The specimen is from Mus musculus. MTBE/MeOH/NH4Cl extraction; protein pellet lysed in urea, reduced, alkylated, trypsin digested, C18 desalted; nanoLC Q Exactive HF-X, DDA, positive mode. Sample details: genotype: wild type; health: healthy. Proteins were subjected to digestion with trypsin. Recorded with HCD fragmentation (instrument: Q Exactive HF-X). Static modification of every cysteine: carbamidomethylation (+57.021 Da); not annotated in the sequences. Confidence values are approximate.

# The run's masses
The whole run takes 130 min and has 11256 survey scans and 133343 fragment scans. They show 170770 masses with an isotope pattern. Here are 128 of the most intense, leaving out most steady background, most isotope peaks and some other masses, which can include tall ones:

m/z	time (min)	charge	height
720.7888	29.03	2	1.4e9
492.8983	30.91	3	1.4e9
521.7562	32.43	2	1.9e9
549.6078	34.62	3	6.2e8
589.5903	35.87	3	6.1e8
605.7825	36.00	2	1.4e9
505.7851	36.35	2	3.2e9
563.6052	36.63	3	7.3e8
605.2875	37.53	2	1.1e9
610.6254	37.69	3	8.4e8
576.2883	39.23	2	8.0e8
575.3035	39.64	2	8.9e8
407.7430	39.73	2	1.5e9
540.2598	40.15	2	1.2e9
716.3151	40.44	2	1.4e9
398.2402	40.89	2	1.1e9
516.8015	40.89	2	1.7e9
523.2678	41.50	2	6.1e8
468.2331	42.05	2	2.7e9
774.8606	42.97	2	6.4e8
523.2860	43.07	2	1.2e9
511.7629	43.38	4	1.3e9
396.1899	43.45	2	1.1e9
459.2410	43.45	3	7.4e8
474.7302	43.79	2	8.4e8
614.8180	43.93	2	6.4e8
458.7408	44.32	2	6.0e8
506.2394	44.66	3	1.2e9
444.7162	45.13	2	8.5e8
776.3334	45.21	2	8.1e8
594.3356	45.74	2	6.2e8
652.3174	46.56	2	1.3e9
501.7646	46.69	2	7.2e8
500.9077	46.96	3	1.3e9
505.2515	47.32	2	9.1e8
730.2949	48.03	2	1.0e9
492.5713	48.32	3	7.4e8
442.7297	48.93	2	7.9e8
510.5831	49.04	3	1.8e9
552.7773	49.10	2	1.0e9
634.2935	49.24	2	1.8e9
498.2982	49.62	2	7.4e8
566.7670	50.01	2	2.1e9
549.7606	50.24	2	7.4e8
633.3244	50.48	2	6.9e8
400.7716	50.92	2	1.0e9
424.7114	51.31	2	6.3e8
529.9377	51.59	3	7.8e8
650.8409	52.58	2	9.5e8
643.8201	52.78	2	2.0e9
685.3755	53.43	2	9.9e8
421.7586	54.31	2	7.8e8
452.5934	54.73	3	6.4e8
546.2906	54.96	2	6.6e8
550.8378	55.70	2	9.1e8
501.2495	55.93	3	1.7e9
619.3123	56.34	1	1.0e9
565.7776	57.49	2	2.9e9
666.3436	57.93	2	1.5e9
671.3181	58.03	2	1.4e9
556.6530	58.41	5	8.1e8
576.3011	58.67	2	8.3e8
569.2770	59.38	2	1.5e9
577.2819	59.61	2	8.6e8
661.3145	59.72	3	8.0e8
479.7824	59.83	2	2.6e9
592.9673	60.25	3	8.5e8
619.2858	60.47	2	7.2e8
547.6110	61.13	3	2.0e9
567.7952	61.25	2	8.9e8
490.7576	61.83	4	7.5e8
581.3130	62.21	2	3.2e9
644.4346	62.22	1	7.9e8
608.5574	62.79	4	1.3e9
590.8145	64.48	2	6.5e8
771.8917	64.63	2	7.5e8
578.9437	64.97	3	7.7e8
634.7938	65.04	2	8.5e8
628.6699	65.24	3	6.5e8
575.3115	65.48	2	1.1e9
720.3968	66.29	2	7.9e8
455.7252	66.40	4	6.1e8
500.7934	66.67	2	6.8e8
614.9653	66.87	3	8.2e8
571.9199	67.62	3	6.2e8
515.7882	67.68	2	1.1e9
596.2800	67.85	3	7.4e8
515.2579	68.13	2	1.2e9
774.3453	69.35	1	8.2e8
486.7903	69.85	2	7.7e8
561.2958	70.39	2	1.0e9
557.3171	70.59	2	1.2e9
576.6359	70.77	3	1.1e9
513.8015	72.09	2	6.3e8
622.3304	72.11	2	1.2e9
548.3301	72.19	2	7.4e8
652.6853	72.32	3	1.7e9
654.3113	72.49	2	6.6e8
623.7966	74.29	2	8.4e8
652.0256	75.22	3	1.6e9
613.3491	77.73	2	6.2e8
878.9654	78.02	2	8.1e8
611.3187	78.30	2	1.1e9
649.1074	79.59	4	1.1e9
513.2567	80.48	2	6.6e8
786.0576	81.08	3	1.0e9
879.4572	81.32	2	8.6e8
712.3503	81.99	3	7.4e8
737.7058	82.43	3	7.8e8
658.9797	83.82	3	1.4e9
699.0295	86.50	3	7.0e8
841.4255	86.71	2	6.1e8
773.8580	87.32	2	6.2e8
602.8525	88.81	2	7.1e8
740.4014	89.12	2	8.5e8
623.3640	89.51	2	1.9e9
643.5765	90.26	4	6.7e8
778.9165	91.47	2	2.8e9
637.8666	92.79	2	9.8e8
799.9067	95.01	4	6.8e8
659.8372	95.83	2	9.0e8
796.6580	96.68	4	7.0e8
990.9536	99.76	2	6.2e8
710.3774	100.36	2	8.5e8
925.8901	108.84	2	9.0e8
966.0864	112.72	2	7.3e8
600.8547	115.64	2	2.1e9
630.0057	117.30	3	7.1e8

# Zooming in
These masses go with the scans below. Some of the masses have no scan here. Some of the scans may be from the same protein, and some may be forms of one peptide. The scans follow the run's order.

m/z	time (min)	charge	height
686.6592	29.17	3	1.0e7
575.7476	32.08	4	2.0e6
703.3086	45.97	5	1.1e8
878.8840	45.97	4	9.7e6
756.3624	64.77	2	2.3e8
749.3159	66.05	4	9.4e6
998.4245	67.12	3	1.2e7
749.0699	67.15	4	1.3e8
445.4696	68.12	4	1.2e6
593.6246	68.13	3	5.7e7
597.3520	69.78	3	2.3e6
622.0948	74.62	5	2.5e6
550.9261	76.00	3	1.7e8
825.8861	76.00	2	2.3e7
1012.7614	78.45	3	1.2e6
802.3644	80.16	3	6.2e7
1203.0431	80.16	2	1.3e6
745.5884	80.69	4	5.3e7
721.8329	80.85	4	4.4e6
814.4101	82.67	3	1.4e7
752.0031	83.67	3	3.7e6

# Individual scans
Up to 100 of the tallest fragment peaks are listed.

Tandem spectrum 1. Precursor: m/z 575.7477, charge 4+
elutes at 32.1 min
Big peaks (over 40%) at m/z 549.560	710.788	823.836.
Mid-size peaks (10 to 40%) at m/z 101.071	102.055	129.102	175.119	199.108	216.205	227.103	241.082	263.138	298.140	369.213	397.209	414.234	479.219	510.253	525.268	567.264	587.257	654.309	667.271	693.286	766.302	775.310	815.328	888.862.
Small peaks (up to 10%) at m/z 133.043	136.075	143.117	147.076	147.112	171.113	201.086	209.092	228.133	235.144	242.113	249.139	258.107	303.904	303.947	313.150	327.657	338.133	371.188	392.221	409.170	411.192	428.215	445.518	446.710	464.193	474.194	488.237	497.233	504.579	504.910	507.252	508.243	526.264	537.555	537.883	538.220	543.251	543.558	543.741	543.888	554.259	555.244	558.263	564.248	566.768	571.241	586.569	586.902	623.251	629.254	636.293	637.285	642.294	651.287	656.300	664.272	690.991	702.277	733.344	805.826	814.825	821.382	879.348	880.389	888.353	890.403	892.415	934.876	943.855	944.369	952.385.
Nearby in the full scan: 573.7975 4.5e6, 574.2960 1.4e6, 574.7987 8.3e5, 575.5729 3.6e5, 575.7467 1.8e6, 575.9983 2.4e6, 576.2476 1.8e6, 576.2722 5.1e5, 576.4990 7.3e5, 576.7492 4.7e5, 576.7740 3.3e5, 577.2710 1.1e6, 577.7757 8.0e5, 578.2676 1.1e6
Possible peptides:
1. PEAVQEPESCSEHRAECER - 99%
Source protein: Mucin-2 (Muc2, Q80Z19)
Assigned peaks:
immonium Q	101.07
immonium E	102.06
immonium C(cam)	133.04
AV-CO internal	143.12
AV internal	171.11
y1	175.12
a2	199.11
EA internal	201.09
b2-H2O	209.09
b2	227.10
VQ internal	228.13
QE internal	258.11
b3	298.14
a4	369.21
b4	397.21
EAVQ internal	428.22
y3	464.19
y11+++	474.19
y7++	479.22
b5-H2O	507.25
b5-NH3	508.24
b5	525.27
y8++	543.74
y13+++	549.56
parent-H2O++++	571.24
y9++	587.26
b6-H2O	636.29
b6-NH3	637.29
b6	654.31
y5	664.27
y10++	667.27
y11-NH3++	702.28
y11++	710.79
y12-H2O++	766.30
y12++	775.31
y13-H2O++	814.83
y13-NH3++	815.33
y13++	823.84
y14-H2O++	879.35
y14++	888.35
y14++ isotope	888.86
y15++	952.39

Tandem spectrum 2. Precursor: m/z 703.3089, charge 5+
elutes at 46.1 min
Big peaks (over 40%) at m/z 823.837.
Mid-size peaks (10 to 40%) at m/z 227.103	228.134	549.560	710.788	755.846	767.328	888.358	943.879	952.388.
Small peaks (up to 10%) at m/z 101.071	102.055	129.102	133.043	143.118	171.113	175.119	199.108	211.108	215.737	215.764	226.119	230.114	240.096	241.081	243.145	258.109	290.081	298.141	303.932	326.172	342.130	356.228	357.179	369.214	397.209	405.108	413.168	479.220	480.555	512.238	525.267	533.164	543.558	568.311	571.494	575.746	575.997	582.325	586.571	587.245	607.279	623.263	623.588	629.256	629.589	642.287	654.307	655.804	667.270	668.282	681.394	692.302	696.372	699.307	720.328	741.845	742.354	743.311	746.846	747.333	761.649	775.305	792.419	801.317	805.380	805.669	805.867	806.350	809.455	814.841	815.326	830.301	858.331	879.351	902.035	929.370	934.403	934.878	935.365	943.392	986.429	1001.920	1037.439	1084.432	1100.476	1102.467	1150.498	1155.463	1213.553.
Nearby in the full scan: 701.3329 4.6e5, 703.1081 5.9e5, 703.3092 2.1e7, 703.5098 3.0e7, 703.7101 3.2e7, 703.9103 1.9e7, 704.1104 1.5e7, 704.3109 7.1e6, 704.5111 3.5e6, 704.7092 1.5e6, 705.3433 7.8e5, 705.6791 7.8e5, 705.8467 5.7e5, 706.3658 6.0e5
Compared with scan 1, the neutral mass is about 1212.55 Da heavier. Shared peaks include scan 1's y7++, y10++, y11++, y12++, y13++, y13+++, y14++ and y15++.
Possible peptides:
1. INKPEVQCEDPEAVQEPESCSEHRAECER - 99%
Source protein: Mucin-2 (Muc2, Q80Z19)
Assigned peaks:
immonium Q	101.07
immonium E	102.06
immonium C(cam)	133.04
AV-CO internal	143.12
AV internal	171.11
y1	175.12
PE-CO internal	199.11
b2-NH3	211.11
PE internal	227.10
b2	228.13
QE-CO internal	230.11
QE-H2O internal	240.10
NK internal	243.15
QE internal	258.11
CE internal	290.08
PEA internal	298.14
PEV internal	326.17
EDP internal	342.13
b3	356.23
EVQ internal	357.18
PEAV internal	397.21
CED internal	405.11
DPEA internal	413.17
y7++	479.22
PEAVQ internal	525.27
QCED internal	533.16
y13+++	549.56
b5	582.33
b10++	607.28
PEAVQE internal	654.31
b11++	655.80
y10++	667.27
y16+++	668.28
b6	681.39
y11++	710.79
b12++	720.33
b13-H2O++	746.85
b13-NH3++	747.33
b13++	755.85
y19+++	767.33
y12++	775.31
b7-NH3	792.42
b14++	805.38
y20+++	805.67
b7	809.46
y13-NH3++	815.33
y13++	823.84
y14-H2O++	879.35
y14++	888.36
y22+++	902.04
y15-NH3++	943.88
y15++	952.39
y16++	1001.92
y17++	1037.44
y19++	1150.50
b10	1213.55

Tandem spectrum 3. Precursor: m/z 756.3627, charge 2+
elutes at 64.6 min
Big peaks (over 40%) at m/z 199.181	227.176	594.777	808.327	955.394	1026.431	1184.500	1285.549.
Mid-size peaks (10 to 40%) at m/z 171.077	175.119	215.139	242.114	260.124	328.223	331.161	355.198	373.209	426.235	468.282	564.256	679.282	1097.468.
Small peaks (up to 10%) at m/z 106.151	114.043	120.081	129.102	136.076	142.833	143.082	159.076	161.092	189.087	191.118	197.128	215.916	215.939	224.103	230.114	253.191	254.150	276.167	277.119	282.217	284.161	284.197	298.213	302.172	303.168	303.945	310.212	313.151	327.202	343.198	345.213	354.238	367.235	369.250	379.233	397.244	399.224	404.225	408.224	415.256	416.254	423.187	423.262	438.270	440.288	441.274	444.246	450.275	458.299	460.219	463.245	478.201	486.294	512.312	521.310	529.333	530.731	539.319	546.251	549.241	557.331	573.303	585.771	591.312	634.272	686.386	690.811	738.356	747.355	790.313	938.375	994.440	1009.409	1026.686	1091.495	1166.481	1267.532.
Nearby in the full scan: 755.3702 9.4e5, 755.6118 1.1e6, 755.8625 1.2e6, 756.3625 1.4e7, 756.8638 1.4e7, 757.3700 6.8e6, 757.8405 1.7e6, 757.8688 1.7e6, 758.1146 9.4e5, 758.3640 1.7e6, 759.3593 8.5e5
Possible peptides:
1. LLTSAAFEDCQTR - 99%
Source protein: Mucin-2 (Muc2, Q80Z19)
Assigned peaks:
immonium F	120.08
AA internal	143.08
SA internal	159.08
TS-CO internal	161.09
TS-H2O internal	171.08
y1	175.12
TS internal	189.09
LT-H2O internal	197.13
a2	199.18
LT internal	215.14
b2	227.18
QT internal	230.11
TSA-H2O internal	242.11
TSA internal	260.12
y2	276.17
FE internal	277.12
LTS-H2O internal	284.16
LTS internal	302.17
b3-H2O	310.21
b3	328.22
TSAA internal	331.16
LTSA internal	373.21
b4-H2O	397.24
y3	404.23
b4	415.26
a5	458.30
b5-H2O	468.28
y7++	478.20
b5	486.29
a6	529.33
b6-H2O	539.32
y4-H2O	546.25
y9++	549.24
b6	557.33
y4	564.26
y11-H2O++	634.27
y5	679.28
b7-H2O	686.39
y12-H2O++	690.81
parent-H2O++	747.36
y6-H2O	790.31
y6	808.33
y7-NH3	938.38
y7	955.39
y8-NH3	1009.41
y8	1026.43
y9	1097.47
y10-H2O	1166.48
y10	1184.50
y11-H2O	1267.53
y11	1285.55

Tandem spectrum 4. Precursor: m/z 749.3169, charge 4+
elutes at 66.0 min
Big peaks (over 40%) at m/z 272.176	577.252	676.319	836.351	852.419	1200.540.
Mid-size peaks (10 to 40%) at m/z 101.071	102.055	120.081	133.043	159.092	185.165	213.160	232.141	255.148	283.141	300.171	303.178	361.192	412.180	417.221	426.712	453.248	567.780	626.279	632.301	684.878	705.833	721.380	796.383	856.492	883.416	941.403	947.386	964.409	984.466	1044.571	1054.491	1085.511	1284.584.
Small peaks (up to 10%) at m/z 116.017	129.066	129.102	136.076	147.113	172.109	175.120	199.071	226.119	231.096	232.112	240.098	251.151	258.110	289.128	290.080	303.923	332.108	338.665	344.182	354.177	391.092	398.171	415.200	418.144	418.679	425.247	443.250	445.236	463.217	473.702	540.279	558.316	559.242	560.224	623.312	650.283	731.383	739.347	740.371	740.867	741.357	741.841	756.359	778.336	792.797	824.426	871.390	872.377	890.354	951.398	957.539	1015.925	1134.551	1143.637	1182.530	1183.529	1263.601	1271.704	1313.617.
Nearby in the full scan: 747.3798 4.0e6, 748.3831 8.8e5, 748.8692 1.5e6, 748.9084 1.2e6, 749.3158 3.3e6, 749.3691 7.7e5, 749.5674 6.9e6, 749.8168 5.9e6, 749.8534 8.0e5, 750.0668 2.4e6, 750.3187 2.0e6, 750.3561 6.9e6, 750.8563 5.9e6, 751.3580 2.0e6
Possible peptides:
1. LHGHLYMPGQEFTN(deam)DCEQCVCNAGR - 95%
Source protein: Mucin-2 (Muc2, Q80Z19)
Assigned peaks:
immonium Q	101.07
immonium E	102.06
immonium F	120.08
AG internal	129.07
immonium C(cam)	133.04
immonium Y	136.08
y1	175.12
y2	232.14
QE-H2O internal	240.10
b2	251.15
QE internal	258.11
PGQ internal	283.14
y5++	289.13
CE internal	290.08
y3	303.18
TN(deam)D internal	332.11
y6++	338.67
b6++	361.19
N(deam)DC internal	391.09
PGQE internal	412.18
y4	417.22
y7++	418.68
b7++	426.71
b4	445.24
b5	558.32
y5-NH3	560.22
b10++	567.78
y5	577.25
b11++	632.30
y6	676.32
b12++	705.83
b6	721.38
b13++	756.36
y13++	792.80
a7	824.43
y7	836.35
b7	852.42
b15++	871.39
y8-NH3	947.39
b16++	951.40
y8	964.41
b17++	1015.93
b10	1134.55
b11	1263.60

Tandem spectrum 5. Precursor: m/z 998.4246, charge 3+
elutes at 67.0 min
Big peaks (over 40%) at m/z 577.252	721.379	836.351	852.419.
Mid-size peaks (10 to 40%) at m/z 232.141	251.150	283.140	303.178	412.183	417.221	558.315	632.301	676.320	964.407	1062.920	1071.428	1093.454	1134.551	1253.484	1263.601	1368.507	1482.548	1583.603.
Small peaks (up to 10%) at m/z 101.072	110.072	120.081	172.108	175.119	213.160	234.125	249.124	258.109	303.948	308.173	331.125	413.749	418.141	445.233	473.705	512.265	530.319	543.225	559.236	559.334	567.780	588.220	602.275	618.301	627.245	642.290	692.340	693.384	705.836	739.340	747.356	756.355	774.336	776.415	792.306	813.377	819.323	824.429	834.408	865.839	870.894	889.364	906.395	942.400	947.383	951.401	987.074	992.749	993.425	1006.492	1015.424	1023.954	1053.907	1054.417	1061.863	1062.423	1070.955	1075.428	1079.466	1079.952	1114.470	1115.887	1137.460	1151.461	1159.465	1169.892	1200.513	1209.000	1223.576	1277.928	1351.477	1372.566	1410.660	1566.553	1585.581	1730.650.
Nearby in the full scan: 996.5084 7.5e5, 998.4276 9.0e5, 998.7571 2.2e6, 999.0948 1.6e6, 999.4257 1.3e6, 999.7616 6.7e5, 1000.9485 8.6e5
Compared with scan 4, this peptide measures about 0.99 Da lighter. Recurring here: scan 4's y1, y2, y3, y4, y5, y6, y7 and y8. Moved by the same mass, divided by the ion's charge: scan 4's b15++ to 870.89, b17++ to 1015.42, y13++ to 792.31.
Possible peptides:
1. LHGHLYMPGQEFTNDCEQCVCNAGR - 99%
Source protein: Mucin-2 (Muc2, Q80Z19)
Assigned peaks:
immonium Q	101.07
immonium H	110.07
immonium F	120.08
y1	175.12
y2	232.14
FT internal	249.12
b2	251.15
QE internal	258.11
PGQ internal	283.14
y3	303.18
b3	308.17
TND internal	331.13
PGQE internal	412.18
y4	417.22
CEQ internal	418.14
b4	445.23
a5	530.32
b5	558.32
b10++	567.78
y5	577.25
y10++	627.25
b11++	632.30
y6	676.32
a6	693.38
b12++	705.84
b6	721.38
b13-H2O++	747.36
b13++	756.36
y13++	792.31
b14++	813.38
y7-NH3	819.32
a7	824.43
b7-H2O	834.41
y7	836.35
b7	852.42
y14++	865.84
b15++	870.89
b16-NH3++	942.40
y8-NH3	947.38
y8	964.41
parent-NH3+++	992.75
b9	1006.49
b17++	1015.42
y18-H2O++	1062.42
y18-NH3++	1062.92
b18-NH3++	1070.96
y18++	1071.43
b18++	1079.47
y9	1093.45
b10	1134.55
b19++	1159.47
b20++	1209.00
y10	1253.48
b11	1263.60
y11-NH3	1351.48
y11	1368.51
b23-H2O++	1372.57
b12	1410.66
y12	1482.55
y13	1583.60

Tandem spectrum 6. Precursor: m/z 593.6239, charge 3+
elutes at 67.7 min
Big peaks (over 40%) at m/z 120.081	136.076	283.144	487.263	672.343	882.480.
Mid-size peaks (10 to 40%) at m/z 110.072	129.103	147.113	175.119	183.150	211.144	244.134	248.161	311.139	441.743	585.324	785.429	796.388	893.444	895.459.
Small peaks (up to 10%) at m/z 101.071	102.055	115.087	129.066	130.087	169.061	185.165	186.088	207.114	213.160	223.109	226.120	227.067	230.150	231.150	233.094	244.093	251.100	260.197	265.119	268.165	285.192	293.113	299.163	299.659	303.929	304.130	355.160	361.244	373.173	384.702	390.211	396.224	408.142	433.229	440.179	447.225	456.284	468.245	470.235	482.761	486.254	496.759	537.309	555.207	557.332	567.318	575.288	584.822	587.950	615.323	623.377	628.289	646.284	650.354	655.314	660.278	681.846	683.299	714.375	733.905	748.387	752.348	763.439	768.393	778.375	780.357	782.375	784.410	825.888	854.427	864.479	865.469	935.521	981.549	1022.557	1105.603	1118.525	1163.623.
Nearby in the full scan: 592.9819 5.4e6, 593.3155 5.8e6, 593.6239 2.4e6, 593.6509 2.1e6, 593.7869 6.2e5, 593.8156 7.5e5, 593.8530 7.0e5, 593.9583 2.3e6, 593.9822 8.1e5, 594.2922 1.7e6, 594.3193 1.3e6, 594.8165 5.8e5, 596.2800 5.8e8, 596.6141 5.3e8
Possible peptides:
1. KFTFHGDCYYVLTK - 99%
Source protein: Mucin-2 (Muc2, Q80Z19)
Assigned peaks:
immonium H	110.07
immonium F	120.08
y1-H2O	129.10
y1-NH3	130.09
immonium Y	136.08
y1	147.11
y2-H2O	230.15
y2	248.16
y3	361.24
parent-NH3+++	587.95
y5	623.38
y10++	628.29
b10++	660.28
y12++	752.35
y13++	825.89
y9	1118.53
Probably co-isolated: FYEDKIVPIGQPSQR (3+, m/z 592.98): y1 175.12, b2 311.14, y3 390.21, b3 440.18, y4 487.26, b4 555.21, y5 615.32, y6 672.34, b5 683.30, y7 785.43, b6 796.39, y8 882.48, b7 895.46, y9 981.55

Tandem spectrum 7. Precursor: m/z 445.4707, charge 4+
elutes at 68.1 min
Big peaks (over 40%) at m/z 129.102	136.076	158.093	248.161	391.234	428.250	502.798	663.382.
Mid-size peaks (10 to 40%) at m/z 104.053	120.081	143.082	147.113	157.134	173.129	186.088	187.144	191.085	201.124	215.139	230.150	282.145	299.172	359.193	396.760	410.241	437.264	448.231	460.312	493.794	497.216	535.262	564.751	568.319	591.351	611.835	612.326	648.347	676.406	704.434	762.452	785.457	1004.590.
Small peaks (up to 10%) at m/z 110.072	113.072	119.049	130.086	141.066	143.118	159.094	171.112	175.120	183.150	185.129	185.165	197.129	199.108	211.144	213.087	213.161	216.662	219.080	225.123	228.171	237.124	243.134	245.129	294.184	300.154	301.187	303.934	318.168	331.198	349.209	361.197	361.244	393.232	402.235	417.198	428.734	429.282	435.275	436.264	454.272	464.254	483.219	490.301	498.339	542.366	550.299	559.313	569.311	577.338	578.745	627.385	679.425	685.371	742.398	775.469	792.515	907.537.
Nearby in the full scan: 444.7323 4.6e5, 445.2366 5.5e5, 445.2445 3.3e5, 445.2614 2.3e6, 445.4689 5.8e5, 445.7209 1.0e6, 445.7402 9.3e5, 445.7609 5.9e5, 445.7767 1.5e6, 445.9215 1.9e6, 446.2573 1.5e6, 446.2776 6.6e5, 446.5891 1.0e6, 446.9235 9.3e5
Same neutral mass as scan 6, in a different charge state and at about the same time. Shared peaks include scan 6's y1, y2 and y3.
Possible peptides:
1. KFTFHGDCYYVLTK - 99%
Source protein: Mucin-2 (Muc2, Q80Z19)
Assigned peaks:
immonium H	110.07
immonium F	120.08
y1-H2O	129.10
y1-NH3	130.09
immonium Y	136.08
y1	147.11
y2-H2O	230.15
y2	248.16
y3	361.24
b7++	417.20
y4	460.31
b8++	497.22
b9++	578.75
Probably co-isolated: NAITVPFK (2+, m/z 445.26): b2 186.09, y2 294.18, b3 299.17, y3 391.23, y4 490.30, y5 591.35, y6 704.43, y7 775.47

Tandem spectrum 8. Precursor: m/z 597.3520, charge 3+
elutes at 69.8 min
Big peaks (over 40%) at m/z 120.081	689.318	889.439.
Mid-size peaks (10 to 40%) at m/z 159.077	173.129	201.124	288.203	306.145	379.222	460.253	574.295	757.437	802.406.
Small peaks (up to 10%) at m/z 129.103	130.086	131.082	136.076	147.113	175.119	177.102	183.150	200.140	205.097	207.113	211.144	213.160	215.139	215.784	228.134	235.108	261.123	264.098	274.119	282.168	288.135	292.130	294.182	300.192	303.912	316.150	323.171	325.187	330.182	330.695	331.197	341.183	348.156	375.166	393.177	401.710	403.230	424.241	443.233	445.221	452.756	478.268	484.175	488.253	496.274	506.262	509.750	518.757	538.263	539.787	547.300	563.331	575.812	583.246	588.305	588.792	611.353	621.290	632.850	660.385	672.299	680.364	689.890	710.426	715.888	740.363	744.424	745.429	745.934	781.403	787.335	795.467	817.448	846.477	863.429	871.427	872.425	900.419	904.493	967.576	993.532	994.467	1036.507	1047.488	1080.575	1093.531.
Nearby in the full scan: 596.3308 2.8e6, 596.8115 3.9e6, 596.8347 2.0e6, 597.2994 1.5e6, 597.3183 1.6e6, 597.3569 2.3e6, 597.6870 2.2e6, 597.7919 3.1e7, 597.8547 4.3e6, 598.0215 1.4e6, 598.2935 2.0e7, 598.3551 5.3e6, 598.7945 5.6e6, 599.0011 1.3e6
Possible peptides:
1. TVVLLTDDKKNVVAFK - 90%
Source protein: Mucin-2 (Muc2, Q80Z19)
Assigned peaks:
immonium F	120.08
y1-H2O	129.10
y1-NH3	130.09
y1	147.11
a2	173.13
b2	201.12
y2	294.18
b3	300.19
y11++	632.85
y13++	745.93
y14++	795.47
Probably co-isolated: TGFSLDNGDLR (2+, m/z 597.79): b2 159.08, y1 175.12, y2 288.20, b3 306.15, b4 393.18, y3 403.23, y4 460.25, b5 506.26, y5 574.30, b6 621.29, y6 689.32, y7 802.41, y8 889.44, y9 1036.51, y10 1093.53

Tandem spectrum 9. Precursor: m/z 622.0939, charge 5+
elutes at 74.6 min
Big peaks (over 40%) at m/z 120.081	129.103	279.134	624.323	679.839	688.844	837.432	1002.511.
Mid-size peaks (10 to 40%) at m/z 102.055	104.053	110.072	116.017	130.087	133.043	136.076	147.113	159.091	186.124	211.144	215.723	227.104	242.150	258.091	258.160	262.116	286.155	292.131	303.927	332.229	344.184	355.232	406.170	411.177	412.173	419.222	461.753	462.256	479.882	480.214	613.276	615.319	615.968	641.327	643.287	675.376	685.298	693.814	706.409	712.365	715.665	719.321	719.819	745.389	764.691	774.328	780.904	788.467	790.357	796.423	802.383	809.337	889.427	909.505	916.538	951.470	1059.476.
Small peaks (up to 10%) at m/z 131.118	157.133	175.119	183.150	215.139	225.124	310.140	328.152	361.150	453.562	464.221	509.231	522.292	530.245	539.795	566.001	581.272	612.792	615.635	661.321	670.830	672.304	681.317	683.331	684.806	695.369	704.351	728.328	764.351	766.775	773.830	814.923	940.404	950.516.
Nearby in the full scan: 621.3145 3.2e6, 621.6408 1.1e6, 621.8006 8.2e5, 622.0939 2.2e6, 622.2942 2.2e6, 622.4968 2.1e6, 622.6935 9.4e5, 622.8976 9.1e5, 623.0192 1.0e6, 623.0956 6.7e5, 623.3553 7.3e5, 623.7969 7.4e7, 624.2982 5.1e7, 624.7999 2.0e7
Possible peptides:
1. WVCKDLPCPETCALEGGSHITTFDGKK - 99%
Source protein: Mucin-2 (Muc2, Q80Z19)
Assigned peaks:
immonium E	102.06
immonium H	110.07
immonium F	120.08
y1-H2O	129.10
y1-NH3	130.09
immonium C(cam)	133.04
y1	147.11
immonium W	159.09
LP-CO internal	183.15
GK internal	186.12
LP internal	211.14
IT internal	215.14
PE internal	227.10
PC internal	258.09
a2	258.16
b4-NH3++	279.13
b2	286.16
PET-H2O internal	310.14
PET internal	328.15
y3	332.23
b8++	530.25
y12-H2O++	615.32
y12++	624.32
b10++	643.29
PETCAL internal	672.30
y13-H2O++	679.84
y19+++	683.33
b11-H2O++	684.81
b11-NH3++	685.30
y13++	688.84
b11++	693.81
y6	695.37
y14++	745.39
b12++	773.83
b12++ isotope	774.33
y15++	780.90
y7	796.42
b6	802.38
y8	909.51
b8	1059.48

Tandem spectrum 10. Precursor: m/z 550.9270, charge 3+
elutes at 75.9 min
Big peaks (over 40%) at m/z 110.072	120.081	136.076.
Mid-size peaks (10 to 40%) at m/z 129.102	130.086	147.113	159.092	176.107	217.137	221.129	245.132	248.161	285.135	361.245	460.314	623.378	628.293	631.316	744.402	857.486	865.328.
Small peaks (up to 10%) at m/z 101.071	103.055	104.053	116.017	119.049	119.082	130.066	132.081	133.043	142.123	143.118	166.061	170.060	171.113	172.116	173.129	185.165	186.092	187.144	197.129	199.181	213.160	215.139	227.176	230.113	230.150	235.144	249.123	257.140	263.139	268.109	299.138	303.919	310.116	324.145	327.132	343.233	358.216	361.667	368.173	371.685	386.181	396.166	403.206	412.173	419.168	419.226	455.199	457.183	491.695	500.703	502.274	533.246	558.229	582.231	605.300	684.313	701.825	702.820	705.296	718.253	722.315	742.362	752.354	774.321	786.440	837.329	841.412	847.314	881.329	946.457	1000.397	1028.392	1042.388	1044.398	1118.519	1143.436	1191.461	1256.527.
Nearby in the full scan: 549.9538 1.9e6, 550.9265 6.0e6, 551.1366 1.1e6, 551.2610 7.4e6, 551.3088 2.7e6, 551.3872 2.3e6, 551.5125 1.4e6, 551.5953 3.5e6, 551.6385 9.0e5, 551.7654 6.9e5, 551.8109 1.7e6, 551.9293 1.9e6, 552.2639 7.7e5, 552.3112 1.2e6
Against scan 6, this peptide measures about 128.09 Da lighter. Shared peaks include that scan's y1, y2, y3, y5, y9, y10++ and y12++.
Possible peptides:
1. FTFHGDCYYVLTK - 99%
Source protein: Mucin-2 (Muc2, Q80Z19)
Assigned peaks:
immonium H	110.07
immonium F	120.08
y1-H2O	129.10
y1-NH3	130.09
immonium C(cam)	133.04
immonium Y	136.08
y1	147.11
VL-CO internal	185.17
LT-CO internal	187.14
LT-H2O internal	197.13
VL internal	213.16
LT internal	215.14
a2	221.13
y2-H2O	230.15
YV-CO internal	235.14
y2	248.16
b2	249.12
FH-CO internal	257.14
YV internal	263.14
FH internal	285.14
YY-CO internal	299.14
HGD internal	310.12
YY internal	327.13
y3-H2O	343.23
y3	361.25
TFH-H2O internal	368.17
TFH internal	386.18
FHGD internal	457.18
y4	460.31
b4	533.25
y5	623.38
y10++	628.29
y11++	701.83
b6	705.30
y12++	752.35
y6	786.44
a7	837.33
b7-H2O	847.31
b7	865.33
a8	1000.40
b8	1028.39
y9	1118.52
b9	1191.46
Probably co-isolated: MILLEVNNR (2+, m/z 551.31): b2 245.13, b3 358.22, y3 403.21, y4 502.27, y5 631.32, y6 744.40, y7 857.49

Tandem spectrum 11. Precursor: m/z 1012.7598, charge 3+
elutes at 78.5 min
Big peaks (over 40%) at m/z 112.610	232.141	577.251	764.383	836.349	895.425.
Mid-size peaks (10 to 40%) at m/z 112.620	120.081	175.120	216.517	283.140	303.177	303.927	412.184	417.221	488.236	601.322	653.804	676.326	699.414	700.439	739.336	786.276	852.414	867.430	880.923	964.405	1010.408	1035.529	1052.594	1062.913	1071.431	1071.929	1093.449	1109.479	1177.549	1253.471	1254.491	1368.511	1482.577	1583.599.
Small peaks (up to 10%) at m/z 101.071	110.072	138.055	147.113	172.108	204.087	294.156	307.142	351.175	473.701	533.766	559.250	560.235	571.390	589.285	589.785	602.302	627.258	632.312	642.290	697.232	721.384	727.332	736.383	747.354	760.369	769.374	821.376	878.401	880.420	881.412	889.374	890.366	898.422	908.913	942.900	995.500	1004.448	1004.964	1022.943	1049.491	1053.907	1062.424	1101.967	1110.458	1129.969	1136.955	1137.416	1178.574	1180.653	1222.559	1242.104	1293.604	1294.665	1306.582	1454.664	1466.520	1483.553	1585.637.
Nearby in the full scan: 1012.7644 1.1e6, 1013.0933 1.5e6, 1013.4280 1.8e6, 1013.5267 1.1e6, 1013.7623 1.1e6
Against scan 5, this peptide measures about 43.01 Da heavier. Recurring here: scan 5's y6, y7, y8, y9, y10, y11, y13 and y18++. Moved by the same mass: that scan's b2 to 294.16, b3 to 351.18, b4 to 488.24, b5 to 601.32, b6 to 764.38.
Possible peptides:
1. (carb)-LHGHLYMPGQEFTNDCEQCVCNAGR - 90%
Source protein: Mucin-2 (Muc2, Q80Z19)
Assigned peaks:
immonium Q	101.07
immonium H	110.07
immonium F	120.08
y1	175.12
y2	232.14
PGQ internal	283.14
b2	294.16
y3	303.18
b3	351.18
PGQE internal	412.18
y4	417.22
b4	488.24
PGQEF internal	559.25
y5-NH3	560.24
y5	577.25
b10++	589.29
b10++ isotope	589.79
b5	601.32
b11++	653.80
y6	676.33
b12++	727.33
b6	764.38
y7	836.35
a7	867.43
b7	895.43
y8	964.41
b9	1049.49
y18-H2O++	1062.42
y18-NH3++	1062.91
y18++	1071.43
y18++ isotope	1071.93
y9	1093.45
y19++	1136.96
b10	1177.55
y10	1253.47
b11	1306.58
y11	1368.51
y13	1583.60

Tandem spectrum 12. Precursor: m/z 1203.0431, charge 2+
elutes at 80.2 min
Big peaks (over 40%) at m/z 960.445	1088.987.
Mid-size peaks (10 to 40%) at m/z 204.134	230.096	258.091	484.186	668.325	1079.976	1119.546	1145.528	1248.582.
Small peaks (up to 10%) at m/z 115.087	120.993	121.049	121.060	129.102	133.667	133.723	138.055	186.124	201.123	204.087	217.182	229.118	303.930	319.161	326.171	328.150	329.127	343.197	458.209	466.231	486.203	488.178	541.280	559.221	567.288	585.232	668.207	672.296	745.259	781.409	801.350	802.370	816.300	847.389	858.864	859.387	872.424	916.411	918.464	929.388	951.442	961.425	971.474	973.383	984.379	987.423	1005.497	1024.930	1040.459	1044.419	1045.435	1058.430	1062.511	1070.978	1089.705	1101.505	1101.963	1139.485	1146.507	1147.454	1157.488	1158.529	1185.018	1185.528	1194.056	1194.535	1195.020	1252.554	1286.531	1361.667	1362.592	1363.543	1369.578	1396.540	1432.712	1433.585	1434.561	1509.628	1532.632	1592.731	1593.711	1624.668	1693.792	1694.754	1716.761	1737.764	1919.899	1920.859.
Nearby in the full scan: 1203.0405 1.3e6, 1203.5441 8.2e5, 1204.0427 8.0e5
Possible peptides:
1. DLPCPETCALEGGSHITTFDGK - 99%
Source protein: Mucin-2 (Muc2, Q80Z19)
Assigned peaks:
y1-H2O	129.10
y2-H2O	186.12
a2	201.12
y2	204.13
b2	229.12
PC-CO internal	230.10
PC internal	258.09
y3	319.16
b3	326.17
PET internal	328.15
a4	458.21
y4	466.23
PCPE internal	484.19
b4	486.20
CPET internal	488.18
PETCA internal	559.22
y5	567.29
PCPET internal	585.23
y6	668.33
y7	781.41
y16++	847.39
y8	918.46
y18-H2O++	951.44
y18++	960.45
b18-H2O++	961.43
b8	973.38
y9	1005.50
y19++	1040.46
b9	1044.42
y10	1062.51
y20-H2O++	1079.98
y20++	1088.99
y11	1119.55
b10-H2O	1139.49
y21++	1145.53
b10	1157.49
parent-H2O++	1194.06
parent-NH3++	1194.54
y12	1248.58
b11	1286.53
y13	1361.67
y14	1432.71
y15	1592.73
b15	1624.67
y16	1693.79
b16	1737.76
y18	1919.90

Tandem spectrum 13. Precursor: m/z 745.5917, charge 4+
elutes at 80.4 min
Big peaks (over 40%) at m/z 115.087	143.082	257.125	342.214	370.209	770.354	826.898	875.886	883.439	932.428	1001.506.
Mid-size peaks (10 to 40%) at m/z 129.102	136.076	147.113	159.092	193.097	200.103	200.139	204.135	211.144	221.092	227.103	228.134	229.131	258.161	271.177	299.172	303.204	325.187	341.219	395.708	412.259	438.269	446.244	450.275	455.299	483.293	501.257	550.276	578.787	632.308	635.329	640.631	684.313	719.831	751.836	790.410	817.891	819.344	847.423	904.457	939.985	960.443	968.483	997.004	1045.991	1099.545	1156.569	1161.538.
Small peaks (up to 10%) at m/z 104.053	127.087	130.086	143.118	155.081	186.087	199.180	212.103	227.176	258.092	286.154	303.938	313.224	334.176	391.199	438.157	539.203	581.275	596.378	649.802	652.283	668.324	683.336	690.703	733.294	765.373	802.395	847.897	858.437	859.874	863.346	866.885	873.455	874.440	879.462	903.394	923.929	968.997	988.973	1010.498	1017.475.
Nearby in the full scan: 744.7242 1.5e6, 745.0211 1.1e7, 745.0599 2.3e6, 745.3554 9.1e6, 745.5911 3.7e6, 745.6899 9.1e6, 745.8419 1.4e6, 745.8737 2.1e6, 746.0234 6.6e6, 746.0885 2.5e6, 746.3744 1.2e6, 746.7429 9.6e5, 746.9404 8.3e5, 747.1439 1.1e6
Possible peptides:
1. WVCKDLPCPETCALEGGSHITTFDGK picked at isotope +1 - 30%
2. something else - 70%
Source protein: Mucin-2 (Muc2, Q80Z19), if the peptide is right
Assigned peaks:
y1-H2O	129.10
y1-NH3	130.09
y1	147.11
immonium W	159.09
y2	204.14
a2	258.16
b2	286.15
y18+++	640.63
y6	668.32
b6	802.40
y18++	960.44

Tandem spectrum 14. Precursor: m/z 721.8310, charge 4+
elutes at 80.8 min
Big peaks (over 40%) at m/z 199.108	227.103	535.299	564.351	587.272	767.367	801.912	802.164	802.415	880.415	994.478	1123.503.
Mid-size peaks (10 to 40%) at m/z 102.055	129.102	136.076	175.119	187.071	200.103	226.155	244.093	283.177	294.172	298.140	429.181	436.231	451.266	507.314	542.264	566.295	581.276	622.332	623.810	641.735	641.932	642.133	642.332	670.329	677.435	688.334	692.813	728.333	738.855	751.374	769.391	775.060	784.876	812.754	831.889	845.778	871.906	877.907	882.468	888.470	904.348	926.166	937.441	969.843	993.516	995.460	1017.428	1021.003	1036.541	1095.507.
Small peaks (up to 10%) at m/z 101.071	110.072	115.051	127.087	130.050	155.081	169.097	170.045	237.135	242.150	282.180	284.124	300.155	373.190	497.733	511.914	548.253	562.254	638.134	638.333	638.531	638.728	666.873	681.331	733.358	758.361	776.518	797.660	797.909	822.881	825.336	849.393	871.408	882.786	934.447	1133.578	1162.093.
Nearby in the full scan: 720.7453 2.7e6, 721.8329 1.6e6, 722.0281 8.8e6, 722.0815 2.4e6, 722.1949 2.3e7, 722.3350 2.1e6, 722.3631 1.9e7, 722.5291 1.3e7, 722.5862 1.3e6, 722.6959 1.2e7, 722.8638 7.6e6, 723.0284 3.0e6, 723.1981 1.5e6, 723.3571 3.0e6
Possible peptides:
1. SEHNDSYALLGELASCGSTDKQTCLK - 90%
Source protein: Mucin-2 (Muc2, Q80Z19)
Assigned peaks:
immonium Q	101.07
immonium E	102.06
immonium H	110.07
y1-H2O	129.10
immonium Y	136.08
y12++	692.81
y13++	728.33
y14++	784.88
y15++	849.39
y16++	877.91
b8	904.35
y17++	934.45
y8	993.52
b9	1017.43

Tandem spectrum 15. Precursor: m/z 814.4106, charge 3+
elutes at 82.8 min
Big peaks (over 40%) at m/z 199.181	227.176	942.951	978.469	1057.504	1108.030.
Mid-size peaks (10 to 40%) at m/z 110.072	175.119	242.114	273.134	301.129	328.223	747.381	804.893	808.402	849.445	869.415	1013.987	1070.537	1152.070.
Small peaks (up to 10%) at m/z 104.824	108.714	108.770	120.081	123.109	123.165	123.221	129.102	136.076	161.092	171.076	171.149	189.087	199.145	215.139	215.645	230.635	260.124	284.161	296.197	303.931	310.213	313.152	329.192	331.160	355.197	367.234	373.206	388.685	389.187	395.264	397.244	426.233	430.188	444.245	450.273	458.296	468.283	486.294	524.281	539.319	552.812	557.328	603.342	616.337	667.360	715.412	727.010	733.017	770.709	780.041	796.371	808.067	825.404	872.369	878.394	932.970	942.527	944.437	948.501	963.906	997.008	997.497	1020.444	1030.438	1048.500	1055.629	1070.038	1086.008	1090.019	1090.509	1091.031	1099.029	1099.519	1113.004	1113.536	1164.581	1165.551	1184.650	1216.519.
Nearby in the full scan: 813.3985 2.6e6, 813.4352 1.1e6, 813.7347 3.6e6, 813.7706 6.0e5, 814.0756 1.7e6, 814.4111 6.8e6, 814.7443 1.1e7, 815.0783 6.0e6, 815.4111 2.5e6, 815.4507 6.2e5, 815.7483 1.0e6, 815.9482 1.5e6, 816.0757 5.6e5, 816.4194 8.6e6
Relative to scan 3, this peptide measures about 929.50 Da heavier. The peaks in common include that scan's b2, b3, b5, b6 and y1. Shifted by that mass, divided by the ion's charge: that scan's y7++ to 942.95 (y15++ here), y9++ to 1013.99 (y17++ here).
Possible peptides:
1. LLTSAAFEDCQTRVPVESYVR - 99%
Source protein: Mucin-2 (Muc2, Q80Z19)
Assigned peaks:
immonium F	120.08
immonium Y	136.08
TS-CO internal	161.09
TS-H2O internal	171.08
y1	175.12
TS internal	189.09
a2	199.18
LT internal	215.14
b2	227.18
TSA-H2O internal	242.11
TSA internal	260.12
VPV internal	296.20
b3-H2O	310.21
b3	328.22
TSAA internal	331.16
LTSA internal	373.21
b4-H2O	397.24
a5	458.30
b5-H2O	468.28
b5	486.29
y4	524.28
b6-H2O	539.32
y9++	552.81
b6	557.33
y10++	603.34
y11++	667.36
y12++	747.38
y13++	804.89
parent-H2O+++	808.40
y7	849.45
y14++	869.42
y15++	942.95
y16++	978.47
y17++	1013.99
y18-H2O++	1048.50
y18++	1057.50
y19-H2O++	1099.03
y19-NH3++	1099.52
y19++	1108.03

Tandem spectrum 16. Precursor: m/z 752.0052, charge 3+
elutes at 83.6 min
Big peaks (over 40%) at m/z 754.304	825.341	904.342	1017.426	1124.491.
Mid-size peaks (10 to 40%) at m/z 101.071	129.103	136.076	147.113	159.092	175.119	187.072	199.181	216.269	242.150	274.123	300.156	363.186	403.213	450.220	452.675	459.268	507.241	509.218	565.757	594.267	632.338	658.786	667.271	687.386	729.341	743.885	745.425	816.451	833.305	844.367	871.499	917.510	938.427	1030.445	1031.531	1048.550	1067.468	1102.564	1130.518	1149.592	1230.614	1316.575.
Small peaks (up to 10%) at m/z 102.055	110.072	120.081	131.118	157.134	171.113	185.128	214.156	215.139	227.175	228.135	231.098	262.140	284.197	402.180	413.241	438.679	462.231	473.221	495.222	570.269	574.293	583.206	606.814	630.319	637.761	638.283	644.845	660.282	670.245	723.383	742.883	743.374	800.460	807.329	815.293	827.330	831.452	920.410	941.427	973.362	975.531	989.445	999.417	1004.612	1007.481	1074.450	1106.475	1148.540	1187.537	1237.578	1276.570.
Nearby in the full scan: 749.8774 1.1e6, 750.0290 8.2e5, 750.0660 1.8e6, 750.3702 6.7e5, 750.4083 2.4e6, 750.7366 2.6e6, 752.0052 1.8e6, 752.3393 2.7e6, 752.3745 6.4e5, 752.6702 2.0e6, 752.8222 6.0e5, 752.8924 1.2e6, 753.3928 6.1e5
Possible peptides:
1. SEHNDSYALLGELASCGSTDK - 99%
Source protein: Mucin-2 (Muc2, Q80Z19)
Assigned peaks:
immonium E	102.06
immonium H	110.07
y1-H2O	129.10
immonium Y	136.08
y1	147.11
AL-CO internal	157.13
LG internal	171.11
AL internal	185.13
GE internal	187.07
LL-CO internal	199.18
LL internal	227.18
y2	262.14
LLG internal	284.20
LGE internal	300.16
y3	363.19
LLGE internal	413.24
y4	450.22
b8++	452.68
y5	507.24
b9++	509.22
b10++	565.76
b5	583.21
b11++	594.27
b12++	658.79
y6	667.27
b6	670.25
y7	754.30
y8-H2O	807.33
b7-H2O	815.29
y8	825.34
b7	833.31
b8	904.34
y9-H2O	920.41
y9	938.43
b9-H2O	999.42
b9	1017.43
y10	1067.47
y11-H2O	1106.48
y11	1124.49
b10	1130.52
b11	1187.54
y12	1237.58
b12	1316.58
Probably co-isolated: LCQACALLDGLNR (2+, m/z 752.38): y1 175.12, b2 274.12, b3 402.18, y4 459.27, b4 473.22, y5 574.29, y7 800.46, y8 871.50, y9 1031.53, y10 1102.56

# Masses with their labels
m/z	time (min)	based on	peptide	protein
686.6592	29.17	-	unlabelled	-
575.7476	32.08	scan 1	PEAVQEPESCSEHRAECER	Muc2
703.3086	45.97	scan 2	INKPEVQCEDPEAVQEPESCSEHRAECER	Muc2
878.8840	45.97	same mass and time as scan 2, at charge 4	INKPEVQCEDPEAVQEPESCSEHRAECER	Muc2
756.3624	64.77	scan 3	LLTSAAFEDCQTR	Muc2
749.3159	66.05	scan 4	LHGHLYMPGQEFTN(deam)DCEQCVCNAGR	Muc2
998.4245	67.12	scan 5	LHGHLYMPGQEFTNDCEQCVCNAGR	Muc2
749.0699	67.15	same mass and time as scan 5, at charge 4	LHGHLYMPGQEFTNDCEQCVCNAGR	Muc2
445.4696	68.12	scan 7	KFTFHGDCYYVLTK	Muc2
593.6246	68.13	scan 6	KFTFHGDCYYVLTK	Muc2
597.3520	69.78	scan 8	TVVLLTDDKKNVVAFK	Muc2
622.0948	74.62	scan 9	WVCKDLPCPETCALEGGSHITTFDGKK	Muc2
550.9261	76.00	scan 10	FTFHGDCYYVLTK	Muc2
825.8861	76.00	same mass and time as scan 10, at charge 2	FTFHGDCYYVLTK	Muc2
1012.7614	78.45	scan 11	(carb)-LHGHLYMPGQEFTNDCEQCVCNAGR	Muc2
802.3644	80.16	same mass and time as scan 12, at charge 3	DLPCPETCALEGGSHITTFDGK	Muc2
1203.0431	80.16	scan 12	DLPCPETCALEGGSHITTFDGK	Muc2
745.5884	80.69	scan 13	WVCKDLPCPETCALEGGSHITTFDGK picked at isotope +1 (only a guess)	Muc2, if the peptide is right
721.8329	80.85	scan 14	SEHNDSYALLGELASCGSTDKQTCLK	Muc2
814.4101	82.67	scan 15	LLTSAAFEDCQTRVPVESYVR	Muc2
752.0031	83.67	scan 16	SEHNDSYALLGELASCGSTDK	Muc2

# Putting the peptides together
- Scans 1, 2, 3, 4, 5, 6, 7, 8, 9, 10, 11, 12, 14, 15 and 16: 12 peptides of Mucin-2 (Muc2, Q80Z19). These scans cover residues 197-246 and 353-459 of its 4576 residues. Scan 13 may belong here too.